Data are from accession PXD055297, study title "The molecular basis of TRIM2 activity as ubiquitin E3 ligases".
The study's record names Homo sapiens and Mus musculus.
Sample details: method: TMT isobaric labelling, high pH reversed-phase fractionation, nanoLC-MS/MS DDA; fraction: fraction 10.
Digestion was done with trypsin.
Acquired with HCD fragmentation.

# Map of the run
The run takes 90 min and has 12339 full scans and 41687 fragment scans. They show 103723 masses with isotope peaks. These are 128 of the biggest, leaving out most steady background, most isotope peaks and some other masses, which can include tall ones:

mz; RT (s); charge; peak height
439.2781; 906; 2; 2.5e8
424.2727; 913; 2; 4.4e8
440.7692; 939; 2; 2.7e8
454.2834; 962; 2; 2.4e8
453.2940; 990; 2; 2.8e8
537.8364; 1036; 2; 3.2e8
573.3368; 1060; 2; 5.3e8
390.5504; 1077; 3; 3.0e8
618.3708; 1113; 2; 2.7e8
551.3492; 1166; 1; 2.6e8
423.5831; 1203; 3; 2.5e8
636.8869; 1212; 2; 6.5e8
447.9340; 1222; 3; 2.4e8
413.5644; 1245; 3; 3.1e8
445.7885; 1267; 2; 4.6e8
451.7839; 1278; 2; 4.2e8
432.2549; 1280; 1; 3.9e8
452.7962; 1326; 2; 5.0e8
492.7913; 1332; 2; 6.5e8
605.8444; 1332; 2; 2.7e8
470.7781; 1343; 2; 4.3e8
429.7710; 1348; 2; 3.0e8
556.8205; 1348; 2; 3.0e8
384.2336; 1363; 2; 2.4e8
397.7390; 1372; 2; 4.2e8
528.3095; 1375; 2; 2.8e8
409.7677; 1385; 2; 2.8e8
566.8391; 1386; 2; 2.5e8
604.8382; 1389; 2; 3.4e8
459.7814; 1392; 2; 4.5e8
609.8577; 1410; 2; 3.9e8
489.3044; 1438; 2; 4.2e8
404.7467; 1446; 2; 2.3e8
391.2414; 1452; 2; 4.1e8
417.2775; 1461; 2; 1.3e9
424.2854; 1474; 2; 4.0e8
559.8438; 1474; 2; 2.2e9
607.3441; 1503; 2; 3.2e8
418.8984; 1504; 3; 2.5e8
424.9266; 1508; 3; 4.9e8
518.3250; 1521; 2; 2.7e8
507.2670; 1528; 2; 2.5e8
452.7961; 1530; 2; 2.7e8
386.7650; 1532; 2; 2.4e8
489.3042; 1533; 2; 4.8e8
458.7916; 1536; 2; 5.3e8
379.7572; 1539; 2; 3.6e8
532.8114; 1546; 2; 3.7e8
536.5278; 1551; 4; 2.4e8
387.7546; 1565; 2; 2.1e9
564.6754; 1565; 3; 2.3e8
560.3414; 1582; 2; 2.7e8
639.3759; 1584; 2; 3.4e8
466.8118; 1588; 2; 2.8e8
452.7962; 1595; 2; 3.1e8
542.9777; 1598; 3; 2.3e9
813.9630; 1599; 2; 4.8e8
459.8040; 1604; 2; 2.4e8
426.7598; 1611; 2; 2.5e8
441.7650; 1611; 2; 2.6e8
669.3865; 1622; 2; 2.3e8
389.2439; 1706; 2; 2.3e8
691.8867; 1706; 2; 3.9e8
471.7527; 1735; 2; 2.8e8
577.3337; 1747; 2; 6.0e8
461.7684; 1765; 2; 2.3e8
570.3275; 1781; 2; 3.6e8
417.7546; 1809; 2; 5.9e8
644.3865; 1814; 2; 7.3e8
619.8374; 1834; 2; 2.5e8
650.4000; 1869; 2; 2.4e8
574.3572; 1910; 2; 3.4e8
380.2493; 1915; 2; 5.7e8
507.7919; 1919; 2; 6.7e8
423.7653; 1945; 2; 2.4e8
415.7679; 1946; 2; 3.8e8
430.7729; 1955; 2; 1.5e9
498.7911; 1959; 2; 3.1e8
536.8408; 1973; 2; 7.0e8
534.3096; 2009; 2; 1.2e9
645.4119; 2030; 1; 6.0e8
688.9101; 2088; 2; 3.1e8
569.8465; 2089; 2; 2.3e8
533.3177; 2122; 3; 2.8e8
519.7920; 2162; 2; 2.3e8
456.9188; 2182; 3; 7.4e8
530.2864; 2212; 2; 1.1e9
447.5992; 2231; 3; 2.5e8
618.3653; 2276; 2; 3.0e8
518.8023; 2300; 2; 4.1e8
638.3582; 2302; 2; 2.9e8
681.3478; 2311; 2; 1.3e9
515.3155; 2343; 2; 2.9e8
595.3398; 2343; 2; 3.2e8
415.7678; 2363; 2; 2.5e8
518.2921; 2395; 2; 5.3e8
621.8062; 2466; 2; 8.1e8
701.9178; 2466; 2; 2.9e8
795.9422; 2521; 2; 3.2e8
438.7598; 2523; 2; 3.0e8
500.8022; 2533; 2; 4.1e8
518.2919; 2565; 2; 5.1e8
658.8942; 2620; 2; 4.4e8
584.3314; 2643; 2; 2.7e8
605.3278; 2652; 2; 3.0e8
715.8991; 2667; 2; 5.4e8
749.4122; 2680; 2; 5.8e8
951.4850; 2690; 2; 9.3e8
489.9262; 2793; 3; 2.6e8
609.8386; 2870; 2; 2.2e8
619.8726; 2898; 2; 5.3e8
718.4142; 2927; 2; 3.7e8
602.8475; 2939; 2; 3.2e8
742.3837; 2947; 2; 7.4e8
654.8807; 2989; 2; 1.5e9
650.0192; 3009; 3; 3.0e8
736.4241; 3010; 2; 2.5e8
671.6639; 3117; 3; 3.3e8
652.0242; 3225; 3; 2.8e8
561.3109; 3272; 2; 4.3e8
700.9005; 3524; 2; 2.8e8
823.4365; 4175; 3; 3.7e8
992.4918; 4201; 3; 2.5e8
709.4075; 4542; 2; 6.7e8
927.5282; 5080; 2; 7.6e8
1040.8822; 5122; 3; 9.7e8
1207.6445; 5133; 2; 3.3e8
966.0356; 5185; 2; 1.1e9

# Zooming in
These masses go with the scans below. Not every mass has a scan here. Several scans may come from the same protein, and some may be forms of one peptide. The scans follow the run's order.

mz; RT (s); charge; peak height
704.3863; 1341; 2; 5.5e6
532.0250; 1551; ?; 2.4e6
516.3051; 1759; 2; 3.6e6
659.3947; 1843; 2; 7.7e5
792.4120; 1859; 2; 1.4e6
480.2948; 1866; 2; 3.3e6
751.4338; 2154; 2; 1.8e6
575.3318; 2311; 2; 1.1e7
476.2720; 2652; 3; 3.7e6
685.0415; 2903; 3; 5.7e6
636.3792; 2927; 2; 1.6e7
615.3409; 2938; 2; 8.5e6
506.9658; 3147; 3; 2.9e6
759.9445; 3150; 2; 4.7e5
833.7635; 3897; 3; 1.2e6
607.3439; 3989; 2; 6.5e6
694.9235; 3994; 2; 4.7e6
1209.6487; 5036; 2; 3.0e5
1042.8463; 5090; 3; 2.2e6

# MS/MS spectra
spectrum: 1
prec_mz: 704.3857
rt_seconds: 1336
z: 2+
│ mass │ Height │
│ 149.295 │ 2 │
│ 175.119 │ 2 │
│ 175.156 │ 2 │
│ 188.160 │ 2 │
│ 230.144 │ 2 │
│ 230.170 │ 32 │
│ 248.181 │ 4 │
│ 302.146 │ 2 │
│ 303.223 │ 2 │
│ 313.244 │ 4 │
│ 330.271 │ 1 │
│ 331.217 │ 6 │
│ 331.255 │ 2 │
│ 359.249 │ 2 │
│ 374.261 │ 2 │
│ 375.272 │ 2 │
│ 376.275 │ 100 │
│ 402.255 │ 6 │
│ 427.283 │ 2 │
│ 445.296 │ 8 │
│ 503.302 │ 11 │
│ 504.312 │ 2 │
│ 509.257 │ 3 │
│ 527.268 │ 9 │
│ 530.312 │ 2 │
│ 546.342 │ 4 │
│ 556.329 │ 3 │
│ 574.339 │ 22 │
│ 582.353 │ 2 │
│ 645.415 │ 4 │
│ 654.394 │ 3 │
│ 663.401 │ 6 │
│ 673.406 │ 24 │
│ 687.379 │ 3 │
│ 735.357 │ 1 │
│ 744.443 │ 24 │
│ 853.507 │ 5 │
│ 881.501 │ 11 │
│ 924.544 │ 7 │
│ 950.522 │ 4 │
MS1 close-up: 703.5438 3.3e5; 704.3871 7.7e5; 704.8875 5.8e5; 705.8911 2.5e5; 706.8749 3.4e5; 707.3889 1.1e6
Candidate sequences:
1. [TMT6plex]-TATAVAHC[Trioxidation]K[TMT6plex]	high, 90%
Fragment matches: 230.170 (intact tag), 303.223 (a1), 331.217 (b1), 359.249 (y1-NH3), 374.261 (a2), 376.275 (y1), 402.255 (b2), 503.302 (b3), 509.257 (y2-H2O), 527.268 (y2), 546.342 (a4), 556.329 (b4-H2O), 574.339 (b4), 645.415 (a5), 673.406 (b5), 735.357 (y4), 744.443 (b6), 853.507 (a7), 881.501 (b7)

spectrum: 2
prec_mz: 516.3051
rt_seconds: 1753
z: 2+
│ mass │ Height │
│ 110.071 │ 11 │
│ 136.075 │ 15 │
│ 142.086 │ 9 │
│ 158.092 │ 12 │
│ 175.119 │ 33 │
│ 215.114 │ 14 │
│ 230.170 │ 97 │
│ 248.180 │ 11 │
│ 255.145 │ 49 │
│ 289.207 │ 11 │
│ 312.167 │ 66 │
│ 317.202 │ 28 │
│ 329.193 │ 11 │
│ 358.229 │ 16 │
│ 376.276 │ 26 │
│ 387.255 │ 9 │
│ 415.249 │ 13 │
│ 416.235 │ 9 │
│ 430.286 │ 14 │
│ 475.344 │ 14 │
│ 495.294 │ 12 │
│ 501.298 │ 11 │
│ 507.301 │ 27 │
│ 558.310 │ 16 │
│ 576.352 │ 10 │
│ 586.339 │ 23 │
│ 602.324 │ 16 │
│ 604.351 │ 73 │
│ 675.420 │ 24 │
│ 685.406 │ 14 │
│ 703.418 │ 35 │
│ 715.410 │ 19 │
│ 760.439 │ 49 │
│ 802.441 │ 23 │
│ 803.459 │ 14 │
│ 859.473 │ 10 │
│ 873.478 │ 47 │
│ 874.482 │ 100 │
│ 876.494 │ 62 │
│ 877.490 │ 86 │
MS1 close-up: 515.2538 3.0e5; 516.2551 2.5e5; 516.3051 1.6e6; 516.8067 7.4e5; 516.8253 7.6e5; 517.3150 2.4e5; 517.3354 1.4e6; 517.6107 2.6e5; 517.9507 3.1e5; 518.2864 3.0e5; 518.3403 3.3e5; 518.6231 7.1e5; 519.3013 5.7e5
Candidate sequences:
1. [TMT6plex]-SLSSVGPR	very high, 99%
Fragment matches: 158.092 (y1-NH3), 175.119 (y1), 230.170 (intact tag), 255.145 (y2-NH3), 289.207 (a1), 312.167 (y3-NH3), 317.202 (b1), 329.193 (y3), 430.286 (b2), 507.301 (precursor-H2O^2), 576.352 (a4), 586.339 (b4-H2O), 602.324 (y6), 604.351 (b4), 675.420 (a5), 685.406 (b5-H2O), 703.418 (b5), 715.410 (y7), 760.439 (b6)

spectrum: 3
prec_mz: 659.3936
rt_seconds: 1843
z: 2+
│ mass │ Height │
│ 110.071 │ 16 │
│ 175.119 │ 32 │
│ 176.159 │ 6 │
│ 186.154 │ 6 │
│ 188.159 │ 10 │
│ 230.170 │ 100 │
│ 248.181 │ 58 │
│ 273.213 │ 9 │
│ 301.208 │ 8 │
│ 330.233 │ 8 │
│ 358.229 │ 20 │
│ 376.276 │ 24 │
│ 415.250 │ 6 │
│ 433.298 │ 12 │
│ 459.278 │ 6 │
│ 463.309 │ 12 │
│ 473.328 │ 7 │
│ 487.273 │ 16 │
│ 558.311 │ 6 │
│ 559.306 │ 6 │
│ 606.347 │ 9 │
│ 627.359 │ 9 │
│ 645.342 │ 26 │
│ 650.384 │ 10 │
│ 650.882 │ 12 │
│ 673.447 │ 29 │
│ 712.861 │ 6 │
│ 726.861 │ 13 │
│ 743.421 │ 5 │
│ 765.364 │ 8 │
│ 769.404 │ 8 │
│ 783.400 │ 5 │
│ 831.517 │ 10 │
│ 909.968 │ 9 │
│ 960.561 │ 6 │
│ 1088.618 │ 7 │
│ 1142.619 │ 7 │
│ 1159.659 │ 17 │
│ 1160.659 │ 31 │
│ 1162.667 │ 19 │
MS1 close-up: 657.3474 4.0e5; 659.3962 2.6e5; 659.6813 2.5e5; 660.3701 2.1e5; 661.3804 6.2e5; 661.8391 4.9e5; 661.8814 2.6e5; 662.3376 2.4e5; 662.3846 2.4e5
Candidate sequences:
1. [TMT6plex]-ANTEPISK[TMT6plex]	moderate, 80%
Fragment matches: 230.170 (intact tag), 273.213 (a1), 301.208 (b1), 376.276 (y1), 415.250 (b2), 463.309 (y2), 645.342 (b4), 650.384 (precursor-H2O^2), 650.882 (precursor-NH3^2), 673.447 (y4)

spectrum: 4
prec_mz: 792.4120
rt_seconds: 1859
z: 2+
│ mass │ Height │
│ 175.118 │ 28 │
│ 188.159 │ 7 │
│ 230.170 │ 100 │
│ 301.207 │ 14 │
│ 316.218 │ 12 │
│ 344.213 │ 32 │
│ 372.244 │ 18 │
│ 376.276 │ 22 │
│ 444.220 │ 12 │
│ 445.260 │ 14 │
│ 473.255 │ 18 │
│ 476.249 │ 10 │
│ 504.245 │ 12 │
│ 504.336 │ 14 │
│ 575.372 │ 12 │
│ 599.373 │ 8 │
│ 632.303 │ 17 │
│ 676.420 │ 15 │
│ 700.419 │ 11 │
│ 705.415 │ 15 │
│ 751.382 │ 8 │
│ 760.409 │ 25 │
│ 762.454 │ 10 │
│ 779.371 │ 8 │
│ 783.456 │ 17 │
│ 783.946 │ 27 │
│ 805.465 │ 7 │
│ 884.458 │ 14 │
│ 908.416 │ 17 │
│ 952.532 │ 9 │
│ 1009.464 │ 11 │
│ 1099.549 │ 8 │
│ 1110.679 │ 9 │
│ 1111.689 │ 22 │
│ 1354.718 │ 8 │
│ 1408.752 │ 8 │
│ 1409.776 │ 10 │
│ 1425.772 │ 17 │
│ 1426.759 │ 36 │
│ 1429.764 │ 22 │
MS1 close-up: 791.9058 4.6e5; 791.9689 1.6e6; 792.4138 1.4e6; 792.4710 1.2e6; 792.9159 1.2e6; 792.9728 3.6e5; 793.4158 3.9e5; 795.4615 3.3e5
Candidate sequences:
1. [TMT6plex]-NC[Carbamidomethyl]QFETAQK[TMT6plex]	very high, 99%
Fragment matches: 230.170 (intact tag), 316.218 (a1), 344.213 (b1), 376.276 (y1), 476.249 (a2), 504.245 (b2), 504.336 (y2), 575.372 (y3), 632.303 (b3), 676.420 (y4), 751.382 (a4), 779.371 (b4), 805.465 (y5), 908.416 (b5), 952.532 (y6), 1009.464 (b6)

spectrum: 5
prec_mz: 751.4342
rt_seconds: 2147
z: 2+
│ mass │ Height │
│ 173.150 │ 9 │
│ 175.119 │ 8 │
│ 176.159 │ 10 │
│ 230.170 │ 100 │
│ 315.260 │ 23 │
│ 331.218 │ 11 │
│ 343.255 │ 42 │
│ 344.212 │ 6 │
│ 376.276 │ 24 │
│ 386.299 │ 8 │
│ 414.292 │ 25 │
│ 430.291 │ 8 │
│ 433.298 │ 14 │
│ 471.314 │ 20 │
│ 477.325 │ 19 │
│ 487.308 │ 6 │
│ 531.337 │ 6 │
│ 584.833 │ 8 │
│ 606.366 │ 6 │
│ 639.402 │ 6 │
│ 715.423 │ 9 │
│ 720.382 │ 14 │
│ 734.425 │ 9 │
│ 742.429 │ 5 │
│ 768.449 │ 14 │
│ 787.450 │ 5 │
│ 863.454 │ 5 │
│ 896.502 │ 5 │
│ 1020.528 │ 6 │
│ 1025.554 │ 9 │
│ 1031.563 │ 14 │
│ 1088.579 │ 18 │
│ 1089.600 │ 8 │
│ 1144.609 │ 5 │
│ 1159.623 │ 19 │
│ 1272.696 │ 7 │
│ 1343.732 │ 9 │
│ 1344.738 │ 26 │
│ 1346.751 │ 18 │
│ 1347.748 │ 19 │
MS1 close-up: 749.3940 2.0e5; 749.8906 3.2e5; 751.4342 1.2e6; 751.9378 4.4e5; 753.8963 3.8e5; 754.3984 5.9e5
Candidate sequences:
1. [TMT6plex]-LAGPAEQETK[TMT6plex]	very high, 99%
Fragment matches: 230.170 (intact tag), 315.260 (a1), 343.255 (b1), 376.276 (y1), 386.299 (a2), 414.292 (b2), 471.314 (b3), 477.325 (y2), 606.366 (y3), 639.402 (b5), 734.425 (y4), 742.429 (precursor-H2O^2), 768.449 (b6), 896.502 (b7), 1025.554 (b8), 1031.563 (y7), 1088.579 (y8), 1159.623 (y9)

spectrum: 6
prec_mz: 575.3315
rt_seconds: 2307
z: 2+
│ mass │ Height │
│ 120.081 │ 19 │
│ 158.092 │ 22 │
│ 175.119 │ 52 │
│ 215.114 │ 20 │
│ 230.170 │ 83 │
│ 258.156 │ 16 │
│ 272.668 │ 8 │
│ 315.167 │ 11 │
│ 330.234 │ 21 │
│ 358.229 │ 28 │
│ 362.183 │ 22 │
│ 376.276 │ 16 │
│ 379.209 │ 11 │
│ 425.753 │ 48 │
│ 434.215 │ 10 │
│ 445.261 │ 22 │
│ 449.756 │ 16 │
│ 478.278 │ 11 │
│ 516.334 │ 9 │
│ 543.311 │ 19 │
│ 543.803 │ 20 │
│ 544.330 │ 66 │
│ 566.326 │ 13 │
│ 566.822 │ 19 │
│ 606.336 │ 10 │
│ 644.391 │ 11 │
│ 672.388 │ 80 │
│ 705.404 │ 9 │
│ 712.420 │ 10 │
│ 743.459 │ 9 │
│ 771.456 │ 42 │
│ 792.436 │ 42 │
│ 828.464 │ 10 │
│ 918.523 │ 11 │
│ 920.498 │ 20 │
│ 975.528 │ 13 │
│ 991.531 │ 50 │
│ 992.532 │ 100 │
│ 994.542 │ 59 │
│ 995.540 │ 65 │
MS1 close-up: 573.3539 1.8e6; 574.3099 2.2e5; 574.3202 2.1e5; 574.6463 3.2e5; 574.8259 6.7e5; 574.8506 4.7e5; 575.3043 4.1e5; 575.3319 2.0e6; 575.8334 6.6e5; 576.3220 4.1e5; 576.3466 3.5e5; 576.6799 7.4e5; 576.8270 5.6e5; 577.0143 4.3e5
Candidate sequences:
1. [TMT6plex]-QSVQVFGR	very high, 99%
Fragment matches: 120.081 (imm(F)), 158.092 (y1-NH3), 175.119 (y1), 215.114 (y2-NH3), 230.170 (intact tag), 315.167 (internal SVQ), 330.234 (a1), 358.229 (b1), 362.183 (y3-NH3), 379.209 (y3), 445.261 (b2), 478.278 (y4), 516.334 (a3), 544.330 (b3), 566.326 (precursor-H2O^2), 566.822 (precursor-NH3^2), 606.336 (y5), 644.391 (a4), 672.388 (b4), 705.404 (y6), 743.459 (a5), 771.456 (b5), 792.436 (y7), 918.523 (b6)

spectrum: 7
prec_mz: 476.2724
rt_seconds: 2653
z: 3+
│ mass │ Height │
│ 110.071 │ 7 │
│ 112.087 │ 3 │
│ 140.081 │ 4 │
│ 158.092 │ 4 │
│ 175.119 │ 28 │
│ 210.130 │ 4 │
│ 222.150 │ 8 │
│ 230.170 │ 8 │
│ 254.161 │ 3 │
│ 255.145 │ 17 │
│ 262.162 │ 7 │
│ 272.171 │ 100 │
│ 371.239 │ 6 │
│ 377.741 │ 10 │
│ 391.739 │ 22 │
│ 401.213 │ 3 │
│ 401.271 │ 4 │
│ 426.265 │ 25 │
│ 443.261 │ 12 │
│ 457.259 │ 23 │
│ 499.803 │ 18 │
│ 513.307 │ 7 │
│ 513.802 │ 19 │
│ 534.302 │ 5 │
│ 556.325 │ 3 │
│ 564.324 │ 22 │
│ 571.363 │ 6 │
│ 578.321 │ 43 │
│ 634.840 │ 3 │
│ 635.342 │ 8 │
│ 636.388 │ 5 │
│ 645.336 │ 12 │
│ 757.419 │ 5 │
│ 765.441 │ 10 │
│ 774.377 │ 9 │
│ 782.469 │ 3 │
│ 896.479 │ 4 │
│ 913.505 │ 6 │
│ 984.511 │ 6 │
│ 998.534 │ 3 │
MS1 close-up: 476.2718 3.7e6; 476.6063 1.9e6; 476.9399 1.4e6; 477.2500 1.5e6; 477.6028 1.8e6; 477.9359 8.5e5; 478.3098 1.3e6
Candidate sequences:
1. [TMT6plex]-GRPLEMIEPR	very high, 99%
Fragment matches: 112.087 (imm(R-NH3)), 158.092 (y1-NH3), 175.119 (y1), 222.150 (b2^2), 230.170 (intact tag), 254.161 (y2-H2O), 255.145 (y2-NH3), 262.162 (b3-NH3^2), 272.171 (y2), 391.739 (b5^2), 401.213 (y3), 426.265 (b2-NH3), 457.259 (b6^2), 513.802 (b7^2), 578.321 (b8^2), 645.336 (y5), 765.441 (b5-NH3), 774.377 (y6), 782.469 (b5), 896.479 (b6-NH3), 913.505 (b6), 984.511 (y8)

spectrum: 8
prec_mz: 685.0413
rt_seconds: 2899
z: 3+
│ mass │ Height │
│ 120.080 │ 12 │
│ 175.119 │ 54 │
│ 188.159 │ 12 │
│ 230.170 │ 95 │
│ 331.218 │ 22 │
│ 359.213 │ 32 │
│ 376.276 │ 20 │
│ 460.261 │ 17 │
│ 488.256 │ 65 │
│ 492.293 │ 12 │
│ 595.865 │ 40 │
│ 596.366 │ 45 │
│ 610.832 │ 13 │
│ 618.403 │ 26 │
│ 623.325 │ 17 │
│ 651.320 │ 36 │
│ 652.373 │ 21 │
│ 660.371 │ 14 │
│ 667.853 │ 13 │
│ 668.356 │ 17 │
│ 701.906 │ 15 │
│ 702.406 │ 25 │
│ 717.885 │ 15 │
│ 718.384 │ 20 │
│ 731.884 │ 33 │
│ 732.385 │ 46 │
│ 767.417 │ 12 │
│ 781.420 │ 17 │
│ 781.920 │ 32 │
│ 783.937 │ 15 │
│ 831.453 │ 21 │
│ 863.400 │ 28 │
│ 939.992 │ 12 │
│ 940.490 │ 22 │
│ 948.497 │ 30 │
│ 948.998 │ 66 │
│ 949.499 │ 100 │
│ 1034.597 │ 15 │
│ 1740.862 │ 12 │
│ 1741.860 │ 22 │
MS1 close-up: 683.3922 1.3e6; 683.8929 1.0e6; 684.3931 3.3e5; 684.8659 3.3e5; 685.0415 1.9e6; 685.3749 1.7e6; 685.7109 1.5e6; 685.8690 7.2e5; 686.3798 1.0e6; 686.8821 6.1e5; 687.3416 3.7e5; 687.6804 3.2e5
Candidate sequences:
1. [TMT6plex]-EEYPDK[TMT6plex]NQVVFAR	very high, 99%
Fragment matches: 120.080 (imm(F)), 175.119 (y1), 230.170 (intact tag), 331.218 (a1), 359.213 (b1), 460.261 (a2), 488.256 (b2), 492.293 (y4), 595.865 (y8^2), 596.366 (y8^2+i), 610.832 (b6^2), 623.325 (a3), 651.320 (b3), 667.853 (b7^2), 668.356 (b7^2+i), 701.906 (y10^2), 702.406 (y10^2+i), 731.884 (b8^2), 732.385 (b8^2+i), 781.420 (b9^2), 781.920 (b9^2+i), 863.400 (b5)

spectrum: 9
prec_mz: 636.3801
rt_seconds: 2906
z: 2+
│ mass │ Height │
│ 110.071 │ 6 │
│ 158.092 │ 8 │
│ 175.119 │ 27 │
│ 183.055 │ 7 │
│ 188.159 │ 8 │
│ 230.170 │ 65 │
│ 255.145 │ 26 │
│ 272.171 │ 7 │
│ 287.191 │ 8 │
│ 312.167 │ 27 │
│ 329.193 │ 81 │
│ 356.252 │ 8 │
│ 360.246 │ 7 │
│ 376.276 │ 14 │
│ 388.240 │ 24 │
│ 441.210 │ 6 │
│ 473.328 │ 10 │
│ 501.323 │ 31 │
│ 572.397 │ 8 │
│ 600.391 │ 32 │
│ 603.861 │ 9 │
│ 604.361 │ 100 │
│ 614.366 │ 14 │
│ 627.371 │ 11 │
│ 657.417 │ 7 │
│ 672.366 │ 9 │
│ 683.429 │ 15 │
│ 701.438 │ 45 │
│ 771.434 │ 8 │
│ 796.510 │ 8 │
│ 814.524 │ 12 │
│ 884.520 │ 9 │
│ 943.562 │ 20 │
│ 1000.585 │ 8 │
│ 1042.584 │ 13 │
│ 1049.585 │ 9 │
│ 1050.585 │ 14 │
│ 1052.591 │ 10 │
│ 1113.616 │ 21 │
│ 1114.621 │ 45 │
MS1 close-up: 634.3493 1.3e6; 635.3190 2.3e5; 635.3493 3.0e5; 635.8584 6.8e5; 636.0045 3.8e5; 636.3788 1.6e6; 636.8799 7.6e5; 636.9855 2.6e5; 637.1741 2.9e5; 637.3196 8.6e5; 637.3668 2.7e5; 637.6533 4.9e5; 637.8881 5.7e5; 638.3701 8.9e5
Candidate sequences:
1. [TMT6plex]-GTIVTIEGPR	very high, 99%
Fragment matches: 158.092 (y1-NH3), 175.119 (y1), 230.170 (intact tag), 255.145 (y2-NH3), 272.171 (y2), 287.191 (b1), 312.167 (y3-NH3), 329.193 (y3), 360.246 (a2), 388.240 (b2), 441.210 (y4-NH3), 473.328 (a3), 501.323 (b3), 572.397 (a4), 600.391 (b4), 627.371 (precursor-H2O^2), 672.366 (y6), 683.429 (b5-H2O), 701.438 (b5), 771.434 (y7), 796.510 (b6-H2O), 814.524 (b6), 884.520 (y8), 943.562 (b7), 1000.585 (b8)

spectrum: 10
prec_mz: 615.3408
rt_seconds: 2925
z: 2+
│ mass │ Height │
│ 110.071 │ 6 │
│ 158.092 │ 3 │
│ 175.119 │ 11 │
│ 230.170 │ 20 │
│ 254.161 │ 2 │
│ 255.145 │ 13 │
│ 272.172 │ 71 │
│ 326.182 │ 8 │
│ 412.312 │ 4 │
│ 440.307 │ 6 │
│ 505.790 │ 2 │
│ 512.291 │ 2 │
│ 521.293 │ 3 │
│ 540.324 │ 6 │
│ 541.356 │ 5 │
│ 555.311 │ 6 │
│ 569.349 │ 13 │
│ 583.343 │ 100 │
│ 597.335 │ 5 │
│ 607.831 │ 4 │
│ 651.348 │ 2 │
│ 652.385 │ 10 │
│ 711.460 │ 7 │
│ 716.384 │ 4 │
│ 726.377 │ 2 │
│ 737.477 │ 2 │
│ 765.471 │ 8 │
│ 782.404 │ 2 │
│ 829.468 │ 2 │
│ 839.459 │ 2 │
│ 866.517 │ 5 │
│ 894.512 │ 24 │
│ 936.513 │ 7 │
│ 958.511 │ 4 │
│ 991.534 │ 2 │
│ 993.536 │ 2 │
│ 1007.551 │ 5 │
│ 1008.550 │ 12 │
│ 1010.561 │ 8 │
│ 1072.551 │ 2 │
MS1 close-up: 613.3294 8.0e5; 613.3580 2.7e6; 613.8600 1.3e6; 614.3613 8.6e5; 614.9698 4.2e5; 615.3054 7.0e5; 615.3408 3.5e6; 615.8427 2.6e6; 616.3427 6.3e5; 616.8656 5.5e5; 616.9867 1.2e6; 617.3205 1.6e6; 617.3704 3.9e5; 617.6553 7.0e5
Against scan 7, the neutral mass is about 197.13 Da lighter. The peaks in common include scan 7's y1 and y2. Moved by the same mass: that scan's b6 to 716.384 (b4 here).
Candidate sequences:
1. [TMT6plex]-PLEM[Oxidation]IEPR	very high, 99%
Fragment matches: 158.092 (y1-NH3), 175.119 (y1), 230.170 (intact tag), 254.161 (y2-H2O), 255.145 (y2-NH3), 272.172 (y2), 412.312 (a2), 440.307 (b2), 541.356 (a3), 569.349 (b3), 583.343 (precursor-CH4SO^2), 597.335 (y5-CH4SO), 652.385 (b4-CH4SO), 716.384 (b4), 726.377 (y6-CH4SO), 765.471 (b5-CH4SO), 829.468 (b5), 839.459 (y7-CH4SO), 894.512 (b6-CH4SO), 958.511 (b6)

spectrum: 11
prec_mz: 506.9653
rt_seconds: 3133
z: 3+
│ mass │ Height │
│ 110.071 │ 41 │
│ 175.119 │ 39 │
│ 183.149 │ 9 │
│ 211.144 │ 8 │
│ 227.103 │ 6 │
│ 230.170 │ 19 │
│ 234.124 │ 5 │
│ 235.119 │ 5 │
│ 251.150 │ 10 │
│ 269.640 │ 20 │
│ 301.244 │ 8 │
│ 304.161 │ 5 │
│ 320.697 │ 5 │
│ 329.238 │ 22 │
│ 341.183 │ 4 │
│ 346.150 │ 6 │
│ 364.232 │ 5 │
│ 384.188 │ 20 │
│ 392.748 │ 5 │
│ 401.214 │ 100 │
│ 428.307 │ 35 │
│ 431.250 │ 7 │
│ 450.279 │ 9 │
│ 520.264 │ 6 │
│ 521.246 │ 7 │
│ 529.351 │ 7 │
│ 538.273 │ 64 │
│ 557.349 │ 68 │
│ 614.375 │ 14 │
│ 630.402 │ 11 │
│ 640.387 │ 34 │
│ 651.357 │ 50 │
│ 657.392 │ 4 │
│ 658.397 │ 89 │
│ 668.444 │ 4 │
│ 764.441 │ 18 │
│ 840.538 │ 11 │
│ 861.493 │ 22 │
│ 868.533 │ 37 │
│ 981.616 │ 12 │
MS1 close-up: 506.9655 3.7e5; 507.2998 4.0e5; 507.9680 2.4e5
Candidate sequences:
1. [TMT6plex]-VVETPLLHPER	very high, 99%
Fragment matches: 110.071 (imm(H)), 175.119 (y1), 183.149 (internal PL-CO), 211.144 (internal PL), 227.103 (internal PE), 230.170 (intact tag), 235.119 (internal HP), 251.150 (internal LH), 269.640 (y4^2), 301.244 (a1), 304.161 (y2), 329.238 (b1), 364.232 (internal LLH), 384.188 (y3-NH3), 401.214 (y3), 428.307 (b2), 431.250 (y7^2), 520.264 (y4-H2O), 521.246 (y4-NH3), 529.351 (a3), 538.273 (y4), 557.349 (b3), 630.402 (a4), 640.387 (b4-H2O), 651.357 (y5), 658.397 (b4), 764.441 (y6), 840.538 (a6), 861.493 (y7), 868.533 (b6), 981.616 (b7)

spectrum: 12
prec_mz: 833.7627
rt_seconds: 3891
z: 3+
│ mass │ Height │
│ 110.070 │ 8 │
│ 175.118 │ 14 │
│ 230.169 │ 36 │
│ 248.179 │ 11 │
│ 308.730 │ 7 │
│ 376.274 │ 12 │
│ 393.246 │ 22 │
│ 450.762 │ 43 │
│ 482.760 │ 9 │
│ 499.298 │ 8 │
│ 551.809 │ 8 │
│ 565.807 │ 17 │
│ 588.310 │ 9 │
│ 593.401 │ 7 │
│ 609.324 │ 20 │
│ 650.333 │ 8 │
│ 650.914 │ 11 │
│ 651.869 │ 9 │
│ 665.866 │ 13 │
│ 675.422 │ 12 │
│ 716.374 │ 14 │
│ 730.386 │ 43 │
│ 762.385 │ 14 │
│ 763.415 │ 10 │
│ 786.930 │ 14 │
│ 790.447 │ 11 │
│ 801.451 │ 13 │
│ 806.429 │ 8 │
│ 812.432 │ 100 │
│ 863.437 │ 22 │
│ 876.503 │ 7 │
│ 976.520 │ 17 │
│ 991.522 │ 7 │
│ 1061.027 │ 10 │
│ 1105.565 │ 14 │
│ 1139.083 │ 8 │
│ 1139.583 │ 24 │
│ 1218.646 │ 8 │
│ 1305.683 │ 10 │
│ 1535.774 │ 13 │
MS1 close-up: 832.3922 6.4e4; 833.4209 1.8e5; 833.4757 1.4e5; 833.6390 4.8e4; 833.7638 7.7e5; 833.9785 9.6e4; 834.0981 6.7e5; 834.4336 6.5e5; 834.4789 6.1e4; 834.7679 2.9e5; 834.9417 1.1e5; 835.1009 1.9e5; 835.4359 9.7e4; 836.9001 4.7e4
Candidate sequences:
1. [TMT6plex]-M[Oxidation]K[TMT6plex]DDTESLEIFQNEVAR	very high, 99%
Fragment matches: 175.118 (y1), 230.169 (intact tag), 482.760 (b4^2), 588.310 (y5), 716.374 (y6), 762.385 (b9^2), 812.432 (precursor-CH4SO^3), 863.437 (y7), 976.520 (y8), 1105.565 (y9), 1218.646 (y10), 1305.683 (y11), 1535.774 (y13)

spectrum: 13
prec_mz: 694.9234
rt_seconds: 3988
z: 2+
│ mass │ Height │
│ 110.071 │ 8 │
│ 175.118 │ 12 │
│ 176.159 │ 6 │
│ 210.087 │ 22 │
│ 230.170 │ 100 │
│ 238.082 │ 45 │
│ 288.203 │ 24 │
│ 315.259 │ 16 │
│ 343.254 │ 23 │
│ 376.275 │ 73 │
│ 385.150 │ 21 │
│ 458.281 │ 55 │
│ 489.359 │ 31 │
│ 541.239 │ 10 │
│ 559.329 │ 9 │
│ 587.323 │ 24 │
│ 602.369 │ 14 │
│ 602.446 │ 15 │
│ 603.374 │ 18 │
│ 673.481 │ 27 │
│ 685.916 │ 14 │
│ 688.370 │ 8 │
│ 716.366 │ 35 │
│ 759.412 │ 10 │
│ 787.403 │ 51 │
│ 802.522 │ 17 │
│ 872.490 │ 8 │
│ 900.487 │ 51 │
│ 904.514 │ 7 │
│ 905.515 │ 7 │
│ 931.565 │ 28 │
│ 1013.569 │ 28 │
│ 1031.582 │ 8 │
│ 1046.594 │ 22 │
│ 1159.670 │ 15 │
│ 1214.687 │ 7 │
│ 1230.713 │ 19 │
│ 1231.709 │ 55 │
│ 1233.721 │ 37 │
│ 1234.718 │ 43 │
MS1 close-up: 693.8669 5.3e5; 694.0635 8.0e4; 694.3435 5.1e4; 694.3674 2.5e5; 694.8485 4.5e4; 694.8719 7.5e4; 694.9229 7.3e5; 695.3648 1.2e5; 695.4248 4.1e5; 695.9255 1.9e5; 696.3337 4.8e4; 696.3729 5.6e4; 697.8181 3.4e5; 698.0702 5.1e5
Candidate sequences:
1. [TMT6plex]-LDEEALLK[TMT6plex]	very high, 99%
Fragment matches: 230.170 (intact tag), 315.259 (a1), 343.254 (b1), 376.275 (y1), 458.281 (b2), 489.359 (y2), 559.329 (a3), 587.323 (b3), 602.446 (y3), 673.481 (y4), 685.916 (precursor-H2O^2), 688.370 (a4), 716.366 (b4), 759.412 (a5), 787.403 (b5), 802.522 (y5), 872.490 (a6), 900.487 (b6), 931.565 (y6), 1013.569 (b7), 1046.594 (y7)

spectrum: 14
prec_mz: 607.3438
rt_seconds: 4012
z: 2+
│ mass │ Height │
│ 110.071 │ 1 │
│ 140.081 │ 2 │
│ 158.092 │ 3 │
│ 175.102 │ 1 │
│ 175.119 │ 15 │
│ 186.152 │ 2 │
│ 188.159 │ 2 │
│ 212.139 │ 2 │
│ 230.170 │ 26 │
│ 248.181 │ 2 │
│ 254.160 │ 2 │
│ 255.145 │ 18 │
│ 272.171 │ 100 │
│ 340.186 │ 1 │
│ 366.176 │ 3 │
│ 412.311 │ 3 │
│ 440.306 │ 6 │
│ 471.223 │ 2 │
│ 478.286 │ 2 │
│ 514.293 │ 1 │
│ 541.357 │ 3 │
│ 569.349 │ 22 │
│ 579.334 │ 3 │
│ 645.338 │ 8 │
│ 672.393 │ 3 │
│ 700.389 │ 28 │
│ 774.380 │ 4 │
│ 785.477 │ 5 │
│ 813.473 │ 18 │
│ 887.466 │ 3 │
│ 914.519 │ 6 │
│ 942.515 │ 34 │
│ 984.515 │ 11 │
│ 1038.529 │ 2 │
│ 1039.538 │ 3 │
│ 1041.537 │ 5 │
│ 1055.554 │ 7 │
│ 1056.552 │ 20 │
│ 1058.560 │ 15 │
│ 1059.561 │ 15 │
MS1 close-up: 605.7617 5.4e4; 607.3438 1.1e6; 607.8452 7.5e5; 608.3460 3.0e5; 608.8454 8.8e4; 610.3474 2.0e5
Against scan 10, the neutral mass is about 15.99 Da lighter. The peaks in common include that scan's b2, b3, y1 and y2. Shifted by that mass: that scan's b4 to 700.389, b5 to 813.473, b6 to 942.515.
Candidate sequences:
1. [TMT6plex]-PLEMIEPR	very high, 99%
Fragment matches: 158.092 (y1-NH3), 175.119 (y1), 230.170 (intact tag), 254.160 (y2-H2O), 255.145 (y2-NH3), 272.171 (y2), 340.186 (internal IEP), 412.311 (a2), 440.306 (b2), 471.223 (internal MIEP), 514.293 (y4), 541.357 (a3), 569.349 (b3), 645.338 (y5), 672.393 (a4), 700.389 (b4), 774.380 (y6), 785.477 (a5), 813.473 (b5), 887.466 (y7), 914.519 (a6), 942.515 (b6)

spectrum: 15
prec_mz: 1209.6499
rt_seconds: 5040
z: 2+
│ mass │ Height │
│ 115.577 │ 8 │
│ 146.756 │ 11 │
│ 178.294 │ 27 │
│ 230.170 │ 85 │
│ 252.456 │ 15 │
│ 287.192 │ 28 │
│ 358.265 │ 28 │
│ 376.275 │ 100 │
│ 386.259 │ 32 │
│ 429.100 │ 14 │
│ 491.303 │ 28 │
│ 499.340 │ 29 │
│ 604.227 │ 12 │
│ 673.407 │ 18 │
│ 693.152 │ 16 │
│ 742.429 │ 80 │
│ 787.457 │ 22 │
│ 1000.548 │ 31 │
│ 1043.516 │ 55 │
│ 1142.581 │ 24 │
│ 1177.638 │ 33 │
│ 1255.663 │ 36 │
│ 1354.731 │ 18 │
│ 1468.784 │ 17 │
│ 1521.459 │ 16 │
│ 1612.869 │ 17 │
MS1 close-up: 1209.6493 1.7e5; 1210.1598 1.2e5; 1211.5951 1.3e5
Candidate sequences:
1. [TMT6plex]-GVLQDGEDVLVNVNM[Oxidation]VDK[TMT6plex]	very high, 99%
Fragment matches: 230.170 (intact tag), 287.192 (b1), 358.265 (a2), 376.275 (y1), 386.259 (b2), 491.303 (y2), 499.340 (b3), 673.407 (y4-CH4SO), 742.429 (b5), 1043.516 (b8), 1142.581 (b9), 1255.663 (b10), 1354.731 (b11), 1468.784 (b12), 1612.869 (y13-CH4SO)

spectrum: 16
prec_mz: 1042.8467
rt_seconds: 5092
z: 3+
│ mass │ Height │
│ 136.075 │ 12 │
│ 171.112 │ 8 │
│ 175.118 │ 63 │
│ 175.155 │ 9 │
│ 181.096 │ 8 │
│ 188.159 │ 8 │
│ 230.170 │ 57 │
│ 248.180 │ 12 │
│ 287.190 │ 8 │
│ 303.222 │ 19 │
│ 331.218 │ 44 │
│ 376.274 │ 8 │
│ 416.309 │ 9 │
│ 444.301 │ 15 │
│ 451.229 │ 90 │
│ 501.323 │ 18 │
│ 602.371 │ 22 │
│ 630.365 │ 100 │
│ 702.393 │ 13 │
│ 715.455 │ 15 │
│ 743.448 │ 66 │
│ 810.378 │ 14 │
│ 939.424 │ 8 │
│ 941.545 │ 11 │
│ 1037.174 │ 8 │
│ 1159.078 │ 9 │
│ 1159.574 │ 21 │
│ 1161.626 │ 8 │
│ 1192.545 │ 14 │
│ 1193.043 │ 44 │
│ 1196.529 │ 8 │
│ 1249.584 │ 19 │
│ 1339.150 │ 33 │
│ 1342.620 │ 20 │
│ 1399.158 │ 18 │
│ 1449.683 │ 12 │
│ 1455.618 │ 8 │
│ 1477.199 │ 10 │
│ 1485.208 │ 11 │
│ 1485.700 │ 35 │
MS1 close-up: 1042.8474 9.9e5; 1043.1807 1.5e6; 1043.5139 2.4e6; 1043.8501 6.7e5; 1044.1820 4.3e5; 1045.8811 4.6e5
Candidate sequences:
1. [TMT6plex]-TLGEIPTYGLAGNREEQEELMDFER	very high, 99%
Fragment matches: 136.075 (imm(Y)), 171.112 (internal LG), 175.118 (y1), 230.170 (intact tag), 303.222 (a1), 331.218 (b1), 416.309 (a2), 444.301 (b2), 451.229 (y3), 501.323 (b3), 602.371 (a4), 630.365 (b4), 715.455 (a5), 743.448 (b5), 810.378 (y6), 939.424 (y7), 941.545 (b7), 1037.174 (precursor-NH3^3), 1159.078 (b19^2), 1159.574 (b19^2+i), 1161.626 (b9), 1192.545 (y20^2), 1196.529 (y9)

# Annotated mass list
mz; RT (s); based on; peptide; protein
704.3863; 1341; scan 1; [TMT6plex]-TATAVAHC[Trioxidation]K[TMT6plex]; Rps16
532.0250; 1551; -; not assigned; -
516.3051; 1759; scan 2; [TMT6plex]-SLSSVGPR; Sart1
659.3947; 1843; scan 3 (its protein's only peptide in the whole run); [TMT6plex]-ANTEPISK[TMT6plex] (uncertain); Peak1, if the peptide is right (rests on one peptide)
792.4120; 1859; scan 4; [TMT6plex]-NC[Carbamidomethyl]QFETAQK[TMT6plex]; Adam17
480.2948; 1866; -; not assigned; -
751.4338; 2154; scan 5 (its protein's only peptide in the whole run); [TMT6plex]-LAGPAEQETK[TMT6plex]; Slc29a1 (rests on one peptide)
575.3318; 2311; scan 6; [TMT6plex]-QSVQVFGR; Rps16
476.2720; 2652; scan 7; [TMT6plex]-GRPLEMIEPR; Rps16
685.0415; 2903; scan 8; [TMT6plex]-EEYPDK[TMT6plex]NQVVFAR; Erp44
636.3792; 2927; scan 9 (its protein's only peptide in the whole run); [TMT6plex]-GTIVTIEGPR; Mtap (rests on one peptide)
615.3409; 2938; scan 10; [TMT6plex]-PLEM[Oxidation]IEPR; Rps16
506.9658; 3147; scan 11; [TMT6plex]-VVETPLLHPER; Psmc2
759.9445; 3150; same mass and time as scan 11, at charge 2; [TMT6plex]-VVETPLLHPER; Psmc2
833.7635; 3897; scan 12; [TMT6plex]-M[Oxidation]K[TMT6plex]DDTESLEIFQNEVAR; Erp44
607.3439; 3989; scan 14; [TMT6plex]-PLEMIEPR; Rps16
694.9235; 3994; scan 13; [TMT6plex]-LDEEALLK[TMT6plex]; Sart1
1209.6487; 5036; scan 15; [TMT6plex]-GVLQDGEDVLVNVNM[Oxidation]VDK[TMT6plex]; Sart1
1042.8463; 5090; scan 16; [TMT6plex]-TLGEIPTYGLAGNREEQEELMDFER; Sart1

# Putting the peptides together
- Scans 1, 6, 7, 10 and 14: 4 peptides of Small ribosomal subunit protein uS9 (Rps16, P14131). These scans cover residues 8-15, 18-26 and 36-45 of its 146 residues.
- Scans 2, 13, 15 and 16: 4 peptides of U4/U6.U5 tri-snRNP-associated protein 1 (Sart1, Q9Z315). These scans cover residues 280-297, 378-385, 568-592 and 756-763 of its 806 residues.
- Scans 8 and 12: 2 peptides of Endoplasmic reticulum resident protein 44 (Erp44, Q9D1Q6). These scans cover residues 77-89 and 269-285 of its 406 residues.